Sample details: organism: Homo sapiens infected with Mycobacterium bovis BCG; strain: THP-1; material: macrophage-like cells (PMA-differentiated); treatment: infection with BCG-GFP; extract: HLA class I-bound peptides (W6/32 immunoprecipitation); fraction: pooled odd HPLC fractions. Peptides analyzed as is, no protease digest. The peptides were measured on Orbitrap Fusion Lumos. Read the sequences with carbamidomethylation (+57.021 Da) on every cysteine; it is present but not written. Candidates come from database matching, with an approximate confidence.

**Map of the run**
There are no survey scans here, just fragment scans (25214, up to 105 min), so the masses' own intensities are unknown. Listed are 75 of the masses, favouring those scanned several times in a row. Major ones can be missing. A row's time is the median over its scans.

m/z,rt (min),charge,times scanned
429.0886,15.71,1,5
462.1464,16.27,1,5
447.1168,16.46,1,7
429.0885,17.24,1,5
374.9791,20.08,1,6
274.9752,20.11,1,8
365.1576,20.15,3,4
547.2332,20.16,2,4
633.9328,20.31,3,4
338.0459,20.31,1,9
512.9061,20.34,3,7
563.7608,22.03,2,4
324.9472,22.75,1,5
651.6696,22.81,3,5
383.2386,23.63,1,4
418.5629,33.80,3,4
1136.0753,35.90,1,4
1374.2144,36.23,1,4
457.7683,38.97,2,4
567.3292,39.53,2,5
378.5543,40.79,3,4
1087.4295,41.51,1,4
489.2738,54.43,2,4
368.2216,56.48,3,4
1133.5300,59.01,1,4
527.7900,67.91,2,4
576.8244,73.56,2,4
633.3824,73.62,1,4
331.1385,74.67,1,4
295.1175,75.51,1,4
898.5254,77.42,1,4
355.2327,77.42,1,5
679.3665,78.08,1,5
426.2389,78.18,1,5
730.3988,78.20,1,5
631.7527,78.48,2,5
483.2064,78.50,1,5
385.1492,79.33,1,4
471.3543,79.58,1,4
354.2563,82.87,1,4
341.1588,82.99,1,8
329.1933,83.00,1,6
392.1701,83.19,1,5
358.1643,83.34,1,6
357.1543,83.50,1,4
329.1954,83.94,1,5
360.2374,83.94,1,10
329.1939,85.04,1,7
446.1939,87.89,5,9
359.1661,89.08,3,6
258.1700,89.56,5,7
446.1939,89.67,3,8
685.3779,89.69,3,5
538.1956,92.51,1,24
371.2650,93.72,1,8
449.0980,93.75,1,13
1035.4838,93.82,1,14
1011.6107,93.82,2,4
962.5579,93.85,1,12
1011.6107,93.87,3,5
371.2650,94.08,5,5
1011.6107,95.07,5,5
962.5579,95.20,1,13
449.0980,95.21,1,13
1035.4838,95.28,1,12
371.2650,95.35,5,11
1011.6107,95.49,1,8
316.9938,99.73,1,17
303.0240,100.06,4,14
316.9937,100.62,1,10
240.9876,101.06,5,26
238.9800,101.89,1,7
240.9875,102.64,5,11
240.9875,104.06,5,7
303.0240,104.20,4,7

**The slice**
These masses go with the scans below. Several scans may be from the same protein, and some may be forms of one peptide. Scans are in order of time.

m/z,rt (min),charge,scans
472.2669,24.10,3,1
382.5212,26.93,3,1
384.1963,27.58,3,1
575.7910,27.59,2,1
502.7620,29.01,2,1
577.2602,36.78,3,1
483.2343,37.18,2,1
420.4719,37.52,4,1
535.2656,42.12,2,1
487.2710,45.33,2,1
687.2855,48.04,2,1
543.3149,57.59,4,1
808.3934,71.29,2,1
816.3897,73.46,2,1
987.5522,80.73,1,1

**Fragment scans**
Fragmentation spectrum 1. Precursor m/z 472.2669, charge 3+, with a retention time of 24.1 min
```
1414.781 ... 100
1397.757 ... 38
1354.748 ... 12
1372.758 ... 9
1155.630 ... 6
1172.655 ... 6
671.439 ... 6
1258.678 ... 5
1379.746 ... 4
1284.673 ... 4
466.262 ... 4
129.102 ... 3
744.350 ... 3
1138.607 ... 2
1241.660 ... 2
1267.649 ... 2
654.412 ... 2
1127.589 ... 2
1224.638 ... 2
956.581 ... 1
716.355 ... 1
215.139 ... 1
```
Plausible peptides:
1. LESEREARRLR (confidence 90%)
Protein: Small ribosomal subunit protein eS28 (RPS28, P62857, Homo sapiens)
Peak assignments:
* 215.139 = a2+
* 466.262 = p-H2O+++
* 654.412 = y5-NH3+
* 671.439 = y5+
* 716.355 = a6+
* 744.350 = b6+
* 956.581 = y7+
* 1127.589 = b9+
* 1155.630 = y9-NH3+
* 1172.655 = y9+
* 1284.673 = y10-NH3+
* 1414.781 = p+

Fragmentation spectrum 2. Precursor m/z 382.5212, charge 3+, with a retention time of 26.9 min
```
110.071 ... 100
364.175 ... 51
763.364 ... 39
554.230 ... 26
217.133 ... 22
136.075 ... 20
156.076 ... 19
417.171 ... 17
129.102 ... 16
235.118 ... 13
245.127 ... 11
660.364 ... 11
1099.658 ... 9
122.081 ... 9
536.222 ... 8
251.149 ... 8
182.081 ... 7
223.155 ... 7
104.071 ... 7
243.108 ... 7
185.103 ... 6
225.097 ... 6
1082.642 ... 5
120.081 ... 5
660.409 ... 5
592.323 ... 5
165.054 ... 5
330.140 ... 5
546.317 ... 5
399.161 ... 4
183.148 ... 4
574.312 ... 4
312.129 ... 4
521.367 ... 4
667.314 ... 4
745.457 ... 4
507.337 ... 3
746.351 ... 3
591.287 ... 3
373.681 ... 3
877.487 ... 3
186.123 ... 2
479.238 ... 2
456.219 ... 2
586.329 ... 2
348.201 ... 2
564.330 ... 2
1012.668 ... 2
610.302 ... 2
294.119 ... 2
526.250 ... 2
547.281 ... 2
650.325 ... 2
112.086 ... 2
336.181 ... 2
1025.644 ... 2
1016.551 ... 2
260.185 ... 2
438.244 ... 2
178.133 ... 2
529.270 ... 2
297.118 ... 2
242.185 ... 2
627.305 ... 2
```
Plausible peptides:
1. HPFPLHSSSH (confidence 99%)
Protein: Probable JmjC domain-containing histone demethylation protein 2C (JMJD1C, Q15652, Homo sapiens)
Peak assignments:
* 110.071 = Imm-H
* 120.081 = Imm-F
* 156.076 = y1+
* 217.133 = int. PF-CO
* 223.155 = int. LH-CO
* 225.097 = y2-H2O+
* 235.118 = b2+
* 243.108 = y2+
* 245.127 = int. PF
* 251.149 = int. LH
* 312.129 = y3-H2O+
* 330.140 = y3+
* 348.201 = int. PLH
* 364.175 = b3-H2O+
* 373.681 = y7-H2O++
* 399.161 = y4-H2O+
* 417.171 = y4+
* 456.219 = y8++
* 479.238 = b4+
* 536.222 = y5-H2O+
* 554.230 = y5+
* 564.330 = a5+
* 574.312 = b5-H2O+
* 592.323 = b5+
* 667.314 = y6+
* 746.351 = y7-H2O+

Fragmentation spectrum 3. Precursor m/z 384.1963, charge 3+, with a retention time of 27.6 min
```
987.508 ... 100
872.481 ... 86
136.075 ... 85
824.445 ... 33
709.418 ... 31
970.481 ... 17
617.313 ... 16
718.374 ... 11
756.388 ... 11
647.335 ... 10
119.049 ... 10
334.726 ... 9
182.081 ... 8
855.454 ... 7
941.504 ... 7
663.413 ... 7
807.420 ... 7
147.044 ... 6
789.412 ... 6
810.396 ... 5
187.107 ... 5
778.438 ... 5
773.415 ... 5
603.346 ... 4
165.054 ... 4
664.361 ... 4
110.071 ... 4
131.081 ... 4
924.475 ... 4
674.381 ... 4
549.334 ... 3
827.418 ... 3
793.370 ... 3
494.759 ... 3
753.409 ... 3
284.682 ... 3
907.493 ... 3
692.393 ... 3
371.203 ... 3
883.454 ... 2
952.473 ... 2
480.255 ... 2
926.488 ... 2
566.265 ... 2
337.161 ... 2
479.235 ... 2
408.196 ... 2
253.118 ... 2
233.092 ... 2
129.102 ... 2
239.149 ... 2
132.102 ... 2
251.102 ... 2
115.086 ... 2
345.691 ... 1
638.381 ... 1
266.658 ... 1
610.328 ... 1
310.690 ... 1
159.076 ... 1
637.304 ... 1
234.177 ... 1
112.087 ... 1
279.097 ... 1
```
Plausible peptides:
1. YDVRHRAAY (confidence 99%)
Protein: Structural maintenance of chromosomes protein 6 (SMC6, Q96SB8, Homo sapiens)
Peak assignments:
* 110.071 = Imm-H
* 112.087 = Imm-R-NH3
* 136.075 = Imm-Y
* 182.081 = y1+
* 251.102 = a2+
* 253.118 = y2+
* 279.097 = b2+
* 371.203 = int. DVR
* 480.255 = y4+
* 549.334 = int. VRHR
* 617.313 = y5+
* 756.388 = y6-NH3+
* 773.415 = y6+
* 810.396 = b6-NH3+
* 827.418 = b6+
* 855.454 = y7-NH3+
* 872.481 = y7+
* 952.473 = b8-NH3+
* 970.481 = y8-NH3+
* 987.508 = y8+

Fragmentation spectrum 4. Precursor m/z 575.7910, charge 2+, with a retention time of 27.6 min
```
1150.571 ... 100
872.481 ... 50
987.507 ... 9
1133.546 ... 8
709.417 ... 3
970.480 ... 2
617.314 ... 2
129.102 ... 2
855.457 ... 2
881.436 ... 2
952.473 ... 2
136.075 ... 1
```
The same neutral mass as scan 3, at another charge and at about the same time. Recurring here: scan 3's y5+, y7+ and y8+.
Plausible peptides:
1. YDVRHRAAY (confidence 90%)
Protein: Structural maintenance of chromosomes protein 6 (SMC6, Q96SB8, Homo sapiens)
Peak assignments:
* 136.075 = Imm-Y
* 617.314 = y5+
* 855.457 = y7-NH3+
* 872.481 = y7+
* 881.436 = b7-NH3+
* 952.473 = b8-NH3+
* 970.480 = y8-NH3+
* 987.507 = y8+
* 1150.571 = p+

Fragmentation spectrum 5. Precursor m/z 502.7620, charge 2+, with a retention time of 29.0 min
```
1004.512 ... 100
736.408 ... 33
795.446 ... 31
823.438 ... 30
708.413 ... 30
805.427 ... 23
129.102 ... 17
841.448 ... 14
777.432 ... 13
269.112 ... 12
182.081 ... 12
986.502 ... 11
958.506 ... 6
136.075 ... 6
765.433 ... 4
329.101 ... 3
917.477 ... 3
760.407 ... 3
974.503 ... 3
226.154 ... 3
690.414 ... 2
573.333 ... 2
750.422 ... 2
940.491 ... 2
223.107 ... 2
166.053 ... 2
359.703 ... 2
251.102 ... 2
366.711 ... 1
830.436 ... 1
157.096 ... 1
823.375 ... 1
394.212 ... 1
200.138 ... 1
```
Plausible peptides: no peptide assigned

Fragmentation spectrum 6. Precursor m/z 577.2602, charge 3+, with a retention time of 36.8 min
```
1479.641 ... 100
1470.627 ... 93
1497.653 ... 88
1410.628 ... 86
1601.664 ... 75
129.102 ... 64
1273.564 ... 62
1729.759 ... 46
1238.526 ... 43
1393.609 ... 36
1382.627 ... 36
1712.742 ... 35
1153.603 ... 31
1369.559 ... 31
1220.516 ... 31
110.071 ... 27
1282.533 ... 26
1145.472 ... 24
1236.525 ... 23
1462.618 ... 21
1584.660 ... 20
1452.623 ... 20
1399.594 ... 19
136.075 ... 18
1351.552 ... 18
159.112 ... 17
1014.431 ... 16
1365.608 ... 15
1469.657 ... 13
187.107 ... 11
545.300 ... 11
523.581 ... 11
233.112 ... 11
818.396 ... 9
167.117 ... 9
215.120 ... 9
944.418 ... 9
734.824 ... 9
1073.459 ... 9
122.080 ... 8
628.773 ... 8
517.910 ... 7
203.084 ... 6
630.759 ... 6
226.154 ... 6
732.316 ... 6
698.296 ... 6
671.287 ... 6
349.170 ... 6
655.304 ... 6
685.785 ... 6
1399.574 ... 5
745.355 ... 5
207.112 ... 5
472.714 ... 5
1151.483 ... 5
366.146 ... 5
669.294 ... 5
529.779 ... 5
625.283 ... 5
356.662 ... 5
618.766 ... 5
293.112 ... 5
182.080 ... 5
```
Plausible peptides:
1. KMAYYEMRAEHSVD (confidence 99%)
Protein: N-acylneuraminate cytidylyltransferase (CMAS, Q8NFW8, Homo sapiens)
Peak assignments:
* 110.071 = Imm-H
* 136.075 = Imm-Y
* 159.112 = int. SV-CO
* 187.107 = int. SV
* 203.084 = int. MA
* 233.112 = y2+
* 293.112 = int. YE
* 366.146 = int. MAY
* 472.714 = y8++
* 618.766 = y10++
* 628.773 = b10-NH3++
* 944.418 = y8+
* 1073.459 = y9+
* 1236.525 = y10+
* 1273.564 = b10+
* 1382.627 = a11+
* 1399.594 = y11+
* 1410.628 = b11+
* 1452.623 = y12-H2O+
* 1469.657 = a12+
* 1470.627 = y12+
* 1479.641 = b12-H2O+
* 1497.653 = b12+
* 1601.664 = y13+
* 1729.759 = p+

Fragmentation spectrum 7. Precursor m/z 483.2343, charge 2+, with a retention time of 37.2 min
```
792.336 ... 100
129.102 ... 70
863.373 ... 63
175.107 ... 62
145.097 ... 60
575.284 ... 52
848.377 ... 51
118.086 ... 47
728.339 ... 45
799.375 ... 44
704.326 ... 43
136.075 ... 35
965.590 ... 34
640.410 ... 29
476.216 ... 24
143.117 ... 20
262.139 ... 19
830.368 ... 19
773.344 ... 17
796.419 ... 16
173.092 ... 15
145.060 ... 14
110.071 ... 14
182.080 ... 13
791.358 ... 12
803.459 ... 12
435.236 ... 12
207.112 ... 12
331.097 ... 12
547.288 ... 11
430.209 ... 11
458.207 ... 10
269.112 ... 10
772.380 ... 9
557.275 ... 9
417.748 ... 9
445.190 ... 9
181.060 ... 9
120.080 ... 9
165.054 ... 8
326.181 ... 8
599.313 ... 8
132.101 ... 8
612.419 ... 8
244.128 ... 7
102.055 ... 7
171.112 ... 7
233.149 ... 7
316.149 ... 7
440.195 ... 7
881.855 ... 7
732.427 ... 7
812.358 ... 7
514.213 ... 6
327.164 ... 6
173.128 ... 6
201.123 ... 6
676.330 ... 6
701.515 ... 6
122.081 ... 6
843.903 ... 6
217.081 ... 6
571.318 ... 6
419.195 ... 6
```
Plausible peptides:
1. KMTDVESGV (confidence 99%)
Protein: cAMP-dependent protein kinase inhibitor beta (PKIB, Q9C010, Homo sapiens)
Peak assignments:
* 102.055 = Imm-E
* 118.086 = y1+
* 175.107 = y2+
* 244.128 = y3-H2O+
* 262.139 = y3+
* 316.149 = int. TDV
* 445.190 = int. TDVE
* 458.207 = b4-H2O+
* 476.216 = b4+
* 547.288 = a5+
* 557.275 = b5-H2O+
* 575.284 = b5+
* 676.330 = a6+
* 704.326 = b6+
* 773.344 = b7-H2O+
* 791.358 = b7+
* 830.368 = b8-H2O+
* 848.377 = b8+

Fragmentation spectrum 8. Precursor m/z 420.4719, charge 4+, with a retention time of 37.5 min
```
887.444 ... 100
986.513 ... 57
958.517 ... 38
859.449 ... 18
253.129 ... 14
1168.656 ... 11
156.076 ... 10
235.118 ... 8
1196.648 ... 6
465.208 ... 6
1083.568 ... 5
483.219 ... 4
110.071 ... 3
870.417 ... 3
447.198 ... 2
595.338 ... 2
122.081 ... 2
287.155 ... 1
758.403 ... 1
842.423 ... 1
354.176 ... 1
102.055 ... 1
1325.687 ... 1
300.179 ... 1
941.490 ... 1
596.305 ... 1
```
Plausible peptides:
1. PANRRYEVPLETPH (confidence 99%)
Protein: Lysosomal alpha-glucosidase (GAA, P10253, Homo sapiens)
Peak assignments:
* 102.055 = Imm-E
* 110.071 = Imm-H
* 156.076 = y1+
* 235.118 = y2-H2O+
* 253.129 = y2+
* 354.176 = y3+
* 465.208 = y4-H2O+
* 483.219 = y4+
* 595.338 = b5+
* 596.305 = y5+
* 758.403 = b6+
* 859.449 = a7+
* 870.417 = b7-NH3+
* 887.444 = b7+
* 958.517 = a8+
* 986.513 = b8+
* 1083.568 = b9+
* 1168.656 = a10+
* 1196.648 = b10+
* 1325.687 = b11+

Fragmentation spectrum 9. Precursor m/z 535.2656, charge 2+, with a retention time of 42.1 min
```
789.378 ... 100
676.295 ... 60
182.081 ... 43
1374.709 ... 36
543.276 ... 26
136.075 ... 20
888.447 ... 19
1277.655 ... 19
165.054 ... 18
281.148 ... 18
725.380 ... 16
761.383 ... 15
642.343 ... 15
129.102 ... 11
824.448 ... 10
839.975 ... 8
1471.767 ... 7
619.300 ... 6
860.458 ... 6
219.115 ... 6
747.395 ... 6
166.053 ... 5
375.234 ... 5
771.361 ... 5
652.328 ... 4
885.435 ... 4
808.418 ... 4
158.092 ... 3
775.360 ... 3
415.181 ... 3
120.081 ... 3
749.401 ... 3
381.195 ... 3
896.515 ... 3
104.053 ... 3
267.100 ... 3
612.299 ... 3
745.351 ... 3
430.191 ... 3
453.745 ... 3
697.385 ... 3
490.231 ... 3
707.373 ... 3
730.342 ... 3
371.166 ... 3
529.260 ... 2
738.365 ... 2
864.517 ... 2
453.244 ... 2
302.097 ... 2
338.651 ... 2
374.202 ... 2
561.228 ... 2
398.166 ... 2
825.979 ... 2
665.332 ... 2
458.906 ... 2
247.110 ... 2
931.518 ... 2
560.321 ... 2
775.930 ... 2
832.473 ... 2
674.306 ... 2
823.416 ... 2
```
Plausible peptides:
1. M(+15.99)VKDGEIVY (confidence 99%)
Protein: E3 ubiquitin-protein ligase HERC2 (HERC2, O95714, Homo sapiens)
Peak assignments:
* 104.053 = Imm-M
* 136.075 = Imm-Y
* 182.081 = y1+
* 219.115 = a2+
* 247.110 = b2+
* 281.148 = y2+
* 302.097 = int. DGE
* 338.651 = b6++
* 415.181 = int. DGEI
* 430.191 = int. KDGE
* 490.231 = b4+
* 612.299 = b6-CH4SO+
* 676.295 = b6+
* 725.380 = b7-CH4SO+
* 761.383 = a7+
* 771.361 = b7-H2O+
* 789.378 = b7+
* 823.416 = y7+
* 824.448 = b8-CH4SO+
* 888.447 = b8+

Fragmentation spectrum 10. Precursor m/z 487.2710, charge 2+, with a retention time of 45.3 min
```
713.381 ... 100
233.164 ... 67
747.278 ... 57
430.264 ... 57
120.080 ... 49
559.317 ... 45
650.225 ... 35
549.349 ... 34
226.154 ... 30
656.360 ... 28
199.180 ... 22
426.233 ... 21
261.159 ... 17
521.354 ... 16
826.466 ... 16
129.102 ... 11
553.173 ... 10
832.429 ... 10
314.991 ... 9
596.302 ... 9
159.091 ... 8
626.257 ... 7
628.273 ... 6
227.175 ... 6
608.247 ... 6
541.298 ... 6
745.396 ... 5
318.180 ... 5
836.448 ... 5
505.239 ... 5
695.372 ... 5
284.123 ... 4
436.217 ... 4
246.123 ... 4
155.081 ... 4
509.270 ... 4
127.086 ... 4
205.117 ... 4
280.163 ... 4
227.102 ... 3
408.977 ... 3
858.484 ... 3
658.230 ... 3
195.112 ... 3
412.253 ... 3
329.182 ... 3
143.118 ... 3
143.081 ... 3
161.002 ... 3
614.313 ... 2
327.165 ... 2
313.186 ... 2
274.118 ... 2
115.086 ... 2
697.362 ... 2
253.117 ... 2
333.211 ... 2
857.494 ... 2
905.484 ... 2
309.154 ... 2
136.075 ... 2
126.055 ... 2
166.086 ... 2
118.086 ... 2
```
Plausible peptides:
1. FLGPEPKSV (confidence 99%)
Protein: Lysosomal alpha-glucosidase (GAA, P10253, Homo sapiens)
Peak assignments:
* 118.086 = y1+
* 120.080 = Imm-F
* 127.086 = int. GP-CO
* 155.081 = int. GP
* 205.117 = y2+
* 226.154 = int. PK
* 227.102 = int. PE
* 233.164 = a2+
* 261.159 = b2+
* 284.123 = int. GPE
* 313.186 = int. PKS
* 318.180 = b3+
* 333.211 = y3+
* 412.253 = y4-H2O+
* 430.264 = y4+
* 541.298 = y5-H2O+
* 656.360 = y6+
* 695.372 = y7-H2O+
* 713.381 = y7+
* 826.466 = y8+
Probable second peptide in the scan: RVPPVPPNV, 2+, precursor 487.79. Ions: y3+ 329.182, y4+ 426.233, b5+ 549.349, b8+ 857.494

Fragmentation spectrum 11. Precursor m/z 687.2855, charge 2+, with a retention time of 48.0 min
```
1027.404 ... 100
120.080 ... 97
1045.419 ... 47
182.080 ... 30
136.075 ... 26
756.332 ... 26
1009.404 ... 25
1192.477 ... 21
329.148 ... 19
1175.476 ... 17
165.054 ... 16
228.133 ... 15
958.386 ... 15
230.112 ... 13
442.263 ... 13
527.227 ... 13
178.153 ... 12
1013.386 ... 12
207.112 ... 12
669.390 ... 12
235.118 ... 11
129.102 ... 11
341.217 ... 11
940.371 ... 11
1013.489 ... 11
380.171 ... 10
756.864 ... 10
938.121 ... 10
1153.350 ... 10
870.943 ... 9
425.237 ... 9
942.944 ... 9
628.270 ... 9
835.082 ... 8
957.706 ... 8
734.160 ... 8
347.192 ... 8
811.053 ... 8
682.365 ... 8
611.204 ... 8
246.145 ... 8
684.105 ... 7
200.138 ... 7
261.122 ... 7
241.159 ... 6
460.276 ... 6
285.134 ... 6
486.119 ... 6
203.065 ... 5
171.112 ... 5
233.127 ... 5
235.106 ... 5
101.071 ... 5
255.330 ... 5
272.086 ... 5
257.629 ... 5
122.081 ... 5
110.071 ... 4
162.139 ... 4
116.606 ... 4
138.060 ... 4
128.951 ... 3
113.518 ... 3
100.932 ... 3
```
Plausible peptides:
1. HPYETQSDSFY (confidence 99%)
Protein: Protein unc-119 homolog A (UNC119, Q13432, Homo sapiens)
Peak assignments:
* 101.071 = Imm-Q
* 110.071 = Imm-H
* 120.080 = Imm-F
* 136.075 = Imm-Y
* 182.080 = y1+
* 203.065 = int. SD
* 207.112 = int. SF-CO
* 230.112 = int. TQ
* 233.127 = int. PY-CO
* 235.106 = int. SF
* 235.118 = b2+
* 261.122 = int. PY
* 329.148 = y2+
* 380.171 = b3-H2O+
* 527.227 = b4+
* 628.270 = b5+
* 756.332 = b6+
* 940.371 = b8-H2O+
* 958.386 = b8+
* 1027.404 = b9-H2O+
* 1045.419 = b9+
* 1192.477 = b10+

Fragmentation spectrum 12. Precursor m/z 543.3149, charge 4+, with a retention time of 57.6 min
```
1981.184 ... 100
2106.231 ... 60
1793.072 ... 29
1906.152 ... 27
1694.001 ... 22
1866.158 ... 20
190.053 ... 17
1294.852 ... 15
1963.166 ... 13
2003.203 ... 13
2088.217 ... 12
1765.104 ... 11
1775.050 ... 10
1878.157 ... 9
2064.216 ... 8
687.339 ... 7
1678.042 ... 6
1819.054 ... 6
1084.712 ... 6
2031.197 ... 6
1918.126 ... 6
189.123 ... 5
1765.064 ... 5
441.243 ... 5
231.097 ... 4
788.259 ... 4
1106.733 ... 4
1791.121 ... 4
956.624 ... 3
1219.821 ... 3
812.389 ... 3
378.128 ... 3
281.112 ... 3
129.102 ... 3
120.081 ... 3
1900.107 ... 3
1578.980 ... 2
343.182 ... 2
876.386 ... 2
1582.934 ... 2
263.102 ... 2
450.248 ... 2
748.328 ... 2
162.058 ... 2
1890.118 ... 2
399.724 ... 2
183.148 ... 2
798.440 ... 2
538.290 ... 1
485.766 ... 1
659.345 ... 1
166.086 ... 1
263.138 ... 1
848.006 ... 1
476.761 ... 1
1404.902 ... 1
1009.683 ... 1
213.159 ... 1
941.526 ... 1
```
Plausible peptides:
1. (+42.01)-M(+15.99)DTSRVQPIKLARVTKVLG (confidence 90%)
Protein: Small ribosomal subunit protein eS28 (RPS28, P62857, Homo sapiens)
Peak assignments:
* 162.058 = a1+
* 189.123 = y2+
* 190.053 = b1+
* 213.159 = int. VL
* 378.128 = a3+
* 748.328 = b6+
* 812.389 = b7-CH4SO+
* 876.386 = b7+
* 956.624 = y9+
* 1084.712 = y10+
* 1294.852 = y12+
* 1404.902 = y13-H2O+
* 1765.104 = y16+
* 1819.054 = b16-CH4SO+
* 1866.158 = y17+
* 1918.126 = b17-CH4SO+
* 1963.166 = y18-H2O+
* 1981.184 = y18+
* 2031.197 = b18-CH4SO+

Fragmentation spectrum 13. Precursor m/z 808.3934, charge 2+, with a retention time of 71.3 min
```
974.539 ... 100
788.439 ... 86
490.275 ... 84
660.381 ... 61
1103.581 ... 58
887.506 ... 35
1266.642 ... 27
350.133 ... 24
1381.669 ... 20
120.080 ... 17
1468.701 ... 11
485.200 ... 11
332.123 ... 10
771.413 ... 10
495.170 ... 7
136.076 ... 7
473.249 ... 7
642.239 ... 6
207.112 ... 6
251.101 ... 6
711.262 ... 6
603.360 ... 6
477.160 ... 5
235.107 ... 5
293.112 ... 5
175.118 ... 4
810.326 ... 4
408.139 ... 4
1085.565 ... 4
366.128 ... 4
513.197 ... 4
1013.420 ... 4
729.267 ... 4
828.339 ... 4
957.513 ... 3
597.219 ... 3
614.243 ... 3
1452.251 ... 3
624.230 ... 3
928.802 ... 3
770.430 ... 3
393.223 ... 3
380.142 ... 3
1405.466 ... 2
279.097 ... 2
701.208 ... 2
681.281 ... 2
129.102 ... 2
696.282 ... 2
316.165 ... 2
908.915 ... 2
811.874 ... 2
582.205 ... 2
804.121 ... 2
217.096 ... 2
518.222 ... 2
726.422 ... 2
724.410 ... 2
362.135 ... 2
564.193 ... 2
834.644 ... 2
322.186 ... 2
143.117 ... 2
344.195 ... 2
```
Plausible peptides:
1. FSDYESVQGLPAFR (confidence 99%)
Protein: Lysosome membrane protein 2 (SCARB2, Q14108, Homo sapiens)
Peak assignments:
* 120.080 = Imm-F
* 136.076 = Imm-Y
* 175.118 = y1+
* 207.112 = a2+
* 217.096 = b2-H2O+
* 235.107 = b2+
* 251.101 = int. DY-CO
* 279.097 = int. DY
* 293.112 = int. YE
* 316.165 = int. PAF
* 322.186 = y2+
* 332.123 = b3-H2O+
* 350.133 = b3+
* 362.135 = int. YES-H2O
* 366.128 = int. SDY
* 380.142 = int. YES
* 393.223 = y3+
* 408.139 = int. DYE
* 473.249 = y4-NH3+
* 485.200 = a4+
* 490.275 = y4+
* 495.170 = int. SDYE
* 513.197 = b4+
* 603.360 = y5+
* 614.243 = a5+
* 624.230 = b5-H2O+
* 642.239 = b5+
* 660.381 = y6+
* 711.262 = b6-H2O+
* 729.267 = b6+
* 771.413 = y7-NH3+
* 788.439 = y7+
* 810.326 = b7-H2O+
* 828.339 = b7+
* 887.506 = y8+
* 957.513 = y9-NH3+
* 974.539 = y9+
* 1013.420 = b9+
* 1085.565 = y10-H2O+
* 1103.581 = y10+
* 1266.642 = y11+
* 1381.669 = y12+
* 1468.701 = y13+

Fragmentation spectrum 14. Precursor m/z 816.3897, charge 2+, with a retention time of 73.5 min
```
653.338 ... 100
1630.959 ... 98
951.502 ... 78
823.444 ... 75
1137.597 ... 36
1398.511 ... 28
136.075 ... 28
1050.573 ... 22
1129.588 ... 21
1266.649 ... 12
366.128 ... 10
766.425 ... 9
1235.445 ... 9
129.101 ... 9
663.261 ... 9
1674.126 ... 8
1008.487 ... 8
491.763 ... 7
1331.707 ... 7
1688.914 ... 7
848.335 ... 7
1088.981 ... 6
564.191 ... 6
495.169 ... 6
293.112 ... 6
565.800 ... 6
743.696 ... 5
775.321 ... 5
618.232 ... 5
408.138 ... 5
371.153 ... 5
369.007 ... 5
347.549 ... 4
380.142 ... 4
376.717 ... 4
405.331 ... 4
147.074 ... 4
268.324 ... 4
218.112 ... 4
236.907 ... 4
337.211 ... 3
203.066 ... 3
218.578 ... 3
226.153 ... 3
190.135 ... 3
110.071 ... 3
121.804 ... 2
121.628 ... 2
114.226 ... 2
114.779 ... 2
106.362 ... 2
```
Plausible peptides:
1. SDYESVQGLPAFRY (confidence 99%)
Protein: Lysosome membrane protein 2 (SCARB2, Q14108, Homo sapiens)
Peak assignments:
* 136.075 = Imm-Y
* 203.066 = b2+
* 293.112 = int. YE
* 366.128 = b3+
* 380.142 = int. YES
* 408.138 = int. DYE
* 495.169 = b4+
* 564.191 = b5-H2O+
* 653.338 = y5+
* 663.261 = b6-H2O+
* 766.425 = y6+
* 823.444 = y7+
* 848.335 = b8-H2O+
* 951.502 = y8+
* 1050.573 = y9+
* 1137.597 = y10+
* 1266.649 = y11+

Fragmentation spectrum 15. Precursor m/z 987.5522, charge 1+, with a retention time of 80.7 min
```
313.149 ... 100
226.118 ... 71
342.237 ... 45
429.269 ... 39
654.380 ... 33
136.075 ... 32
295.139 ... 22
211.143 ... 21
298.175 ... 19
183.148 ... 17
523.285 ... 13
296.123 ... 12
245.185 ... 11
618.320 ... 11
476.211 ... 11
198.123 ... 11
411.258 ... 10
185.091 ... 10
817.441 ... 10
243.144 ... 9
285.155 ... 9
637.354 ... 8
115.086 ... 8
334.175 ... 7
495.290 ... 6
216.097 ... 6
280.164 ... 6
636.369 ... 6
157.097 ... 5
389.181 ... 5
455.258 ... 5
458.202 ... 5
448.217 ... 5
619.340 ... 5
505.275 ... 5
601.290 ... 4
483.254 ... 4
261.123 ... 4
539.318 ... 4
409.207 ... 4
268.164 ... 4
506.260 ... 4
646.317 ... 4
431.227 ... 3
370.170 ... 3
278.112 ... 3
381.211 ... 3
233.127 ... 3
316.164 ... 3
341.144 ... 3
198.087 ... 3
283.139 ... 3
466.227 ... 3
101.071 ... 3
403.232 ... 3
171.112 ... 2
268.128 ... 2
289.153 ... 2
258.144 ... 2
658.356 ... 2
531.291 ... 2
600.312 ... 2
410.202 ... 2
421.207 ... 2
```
Plausible peptides:
1. GLYPQSPLL (confidence 99%)
Protein: E3 ubiquitin-protein ligase HERC2 (HERC2, O95714, Homo sapiens) (or a close relative)
Peak assignments:
* 101.071 = Imm-Q
* 136.075 = Imm-Y
* 171.112 = b2+
* 245.185 = y2+
* 280.164 = int. SPL-H2O
* 295.139 = int. PQS-H2O
* 298.175 = int. SPL
* 313.149 = int. PQS
* 334.175 = b3+
* 342.237 = y3+
* 389.181 = int. YPQ
* 403.232 = a4+
* 410.202 = int. PQSP
* 411.258 = y4-H2O+
* 429.269 = y4+
* 431.227 = b4+
* 476.211 = int. YPQS
* 523.285 = int. PQSPL
* 539.318 = y5-H2O+
* 618.320 = a6+
* 636.369 = y6-H2O+
* 637.354 = y6-NH3+
* 646.317 = b6+
* 654.380 = y6+
* 817.441 = y7+

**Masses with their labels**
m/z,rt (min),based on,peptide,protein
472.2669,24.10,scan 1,LESEREARRLR,RPS28
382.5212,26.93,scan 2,HPFPLHSSSH,JMJD1C
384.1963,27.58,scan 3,YDVRHRAAY,SMC6
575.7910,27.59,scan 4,YDVRHRAAY,SMC6
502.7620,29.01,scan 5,unassigned,-
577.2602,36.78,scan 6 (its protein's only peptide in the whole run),KMAYYEMRAEHSVD,CMAS (rests on one peptide)
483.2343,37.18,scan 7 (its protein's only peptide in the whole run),KMTDVESGV,PKIB (rests on one peptide)
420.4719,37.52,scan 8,PANRRYEVPLETPH,GAA
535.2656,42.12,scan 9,M(+15.99)VKDGEIVY,HERC2
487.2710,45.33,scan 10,FLGPEPKSV,GAA
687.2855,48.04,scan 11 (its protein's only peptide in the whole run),HPYETQSDSFY,UNC119 (rests on one peptide)
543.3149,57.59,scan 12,(+42.01)-M(+15.99)DTSRVQPIKLARVTKVLG,RPS28
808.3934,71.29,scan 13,FSDYESVQGLPAFR,SCARB2
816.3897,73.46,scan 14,SDYESVQGLPAFRY,SCARB2
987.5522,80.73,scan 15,GLYPQSPLL,HERC2 (or a close relative)

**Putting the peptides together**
- Scans 1 and 12: 2 peptides of Small ribosomal subunit protein eS28 (RPS28, P62857, Homo sapiens). These scans cover residues 1-19 and 59-69 of its 69 residues.
- Scans 8 and 10: 2 peptides of Lysosomal alpha-glucosidase (GAA, P10253, Homo sapiens). These scans cover residues 186-199 and 342-350 of its 952 residues.
- Scans 9 and 15: 2 peptides of E3 ubiquitin-protein ligase HERC2 (HERC2, O95714, Homo sapiens). These scans cover residues 39-47 and 1628-1636 of its 4834 residues. 1 of the peptides could also come from a close relative.
- Scans 13 and 14: 2 peptides of Lysosome membrane protein 2 (SCARB2, Q14108, Homo sapiens). These scans cover residues 281-295 of its 478 residues.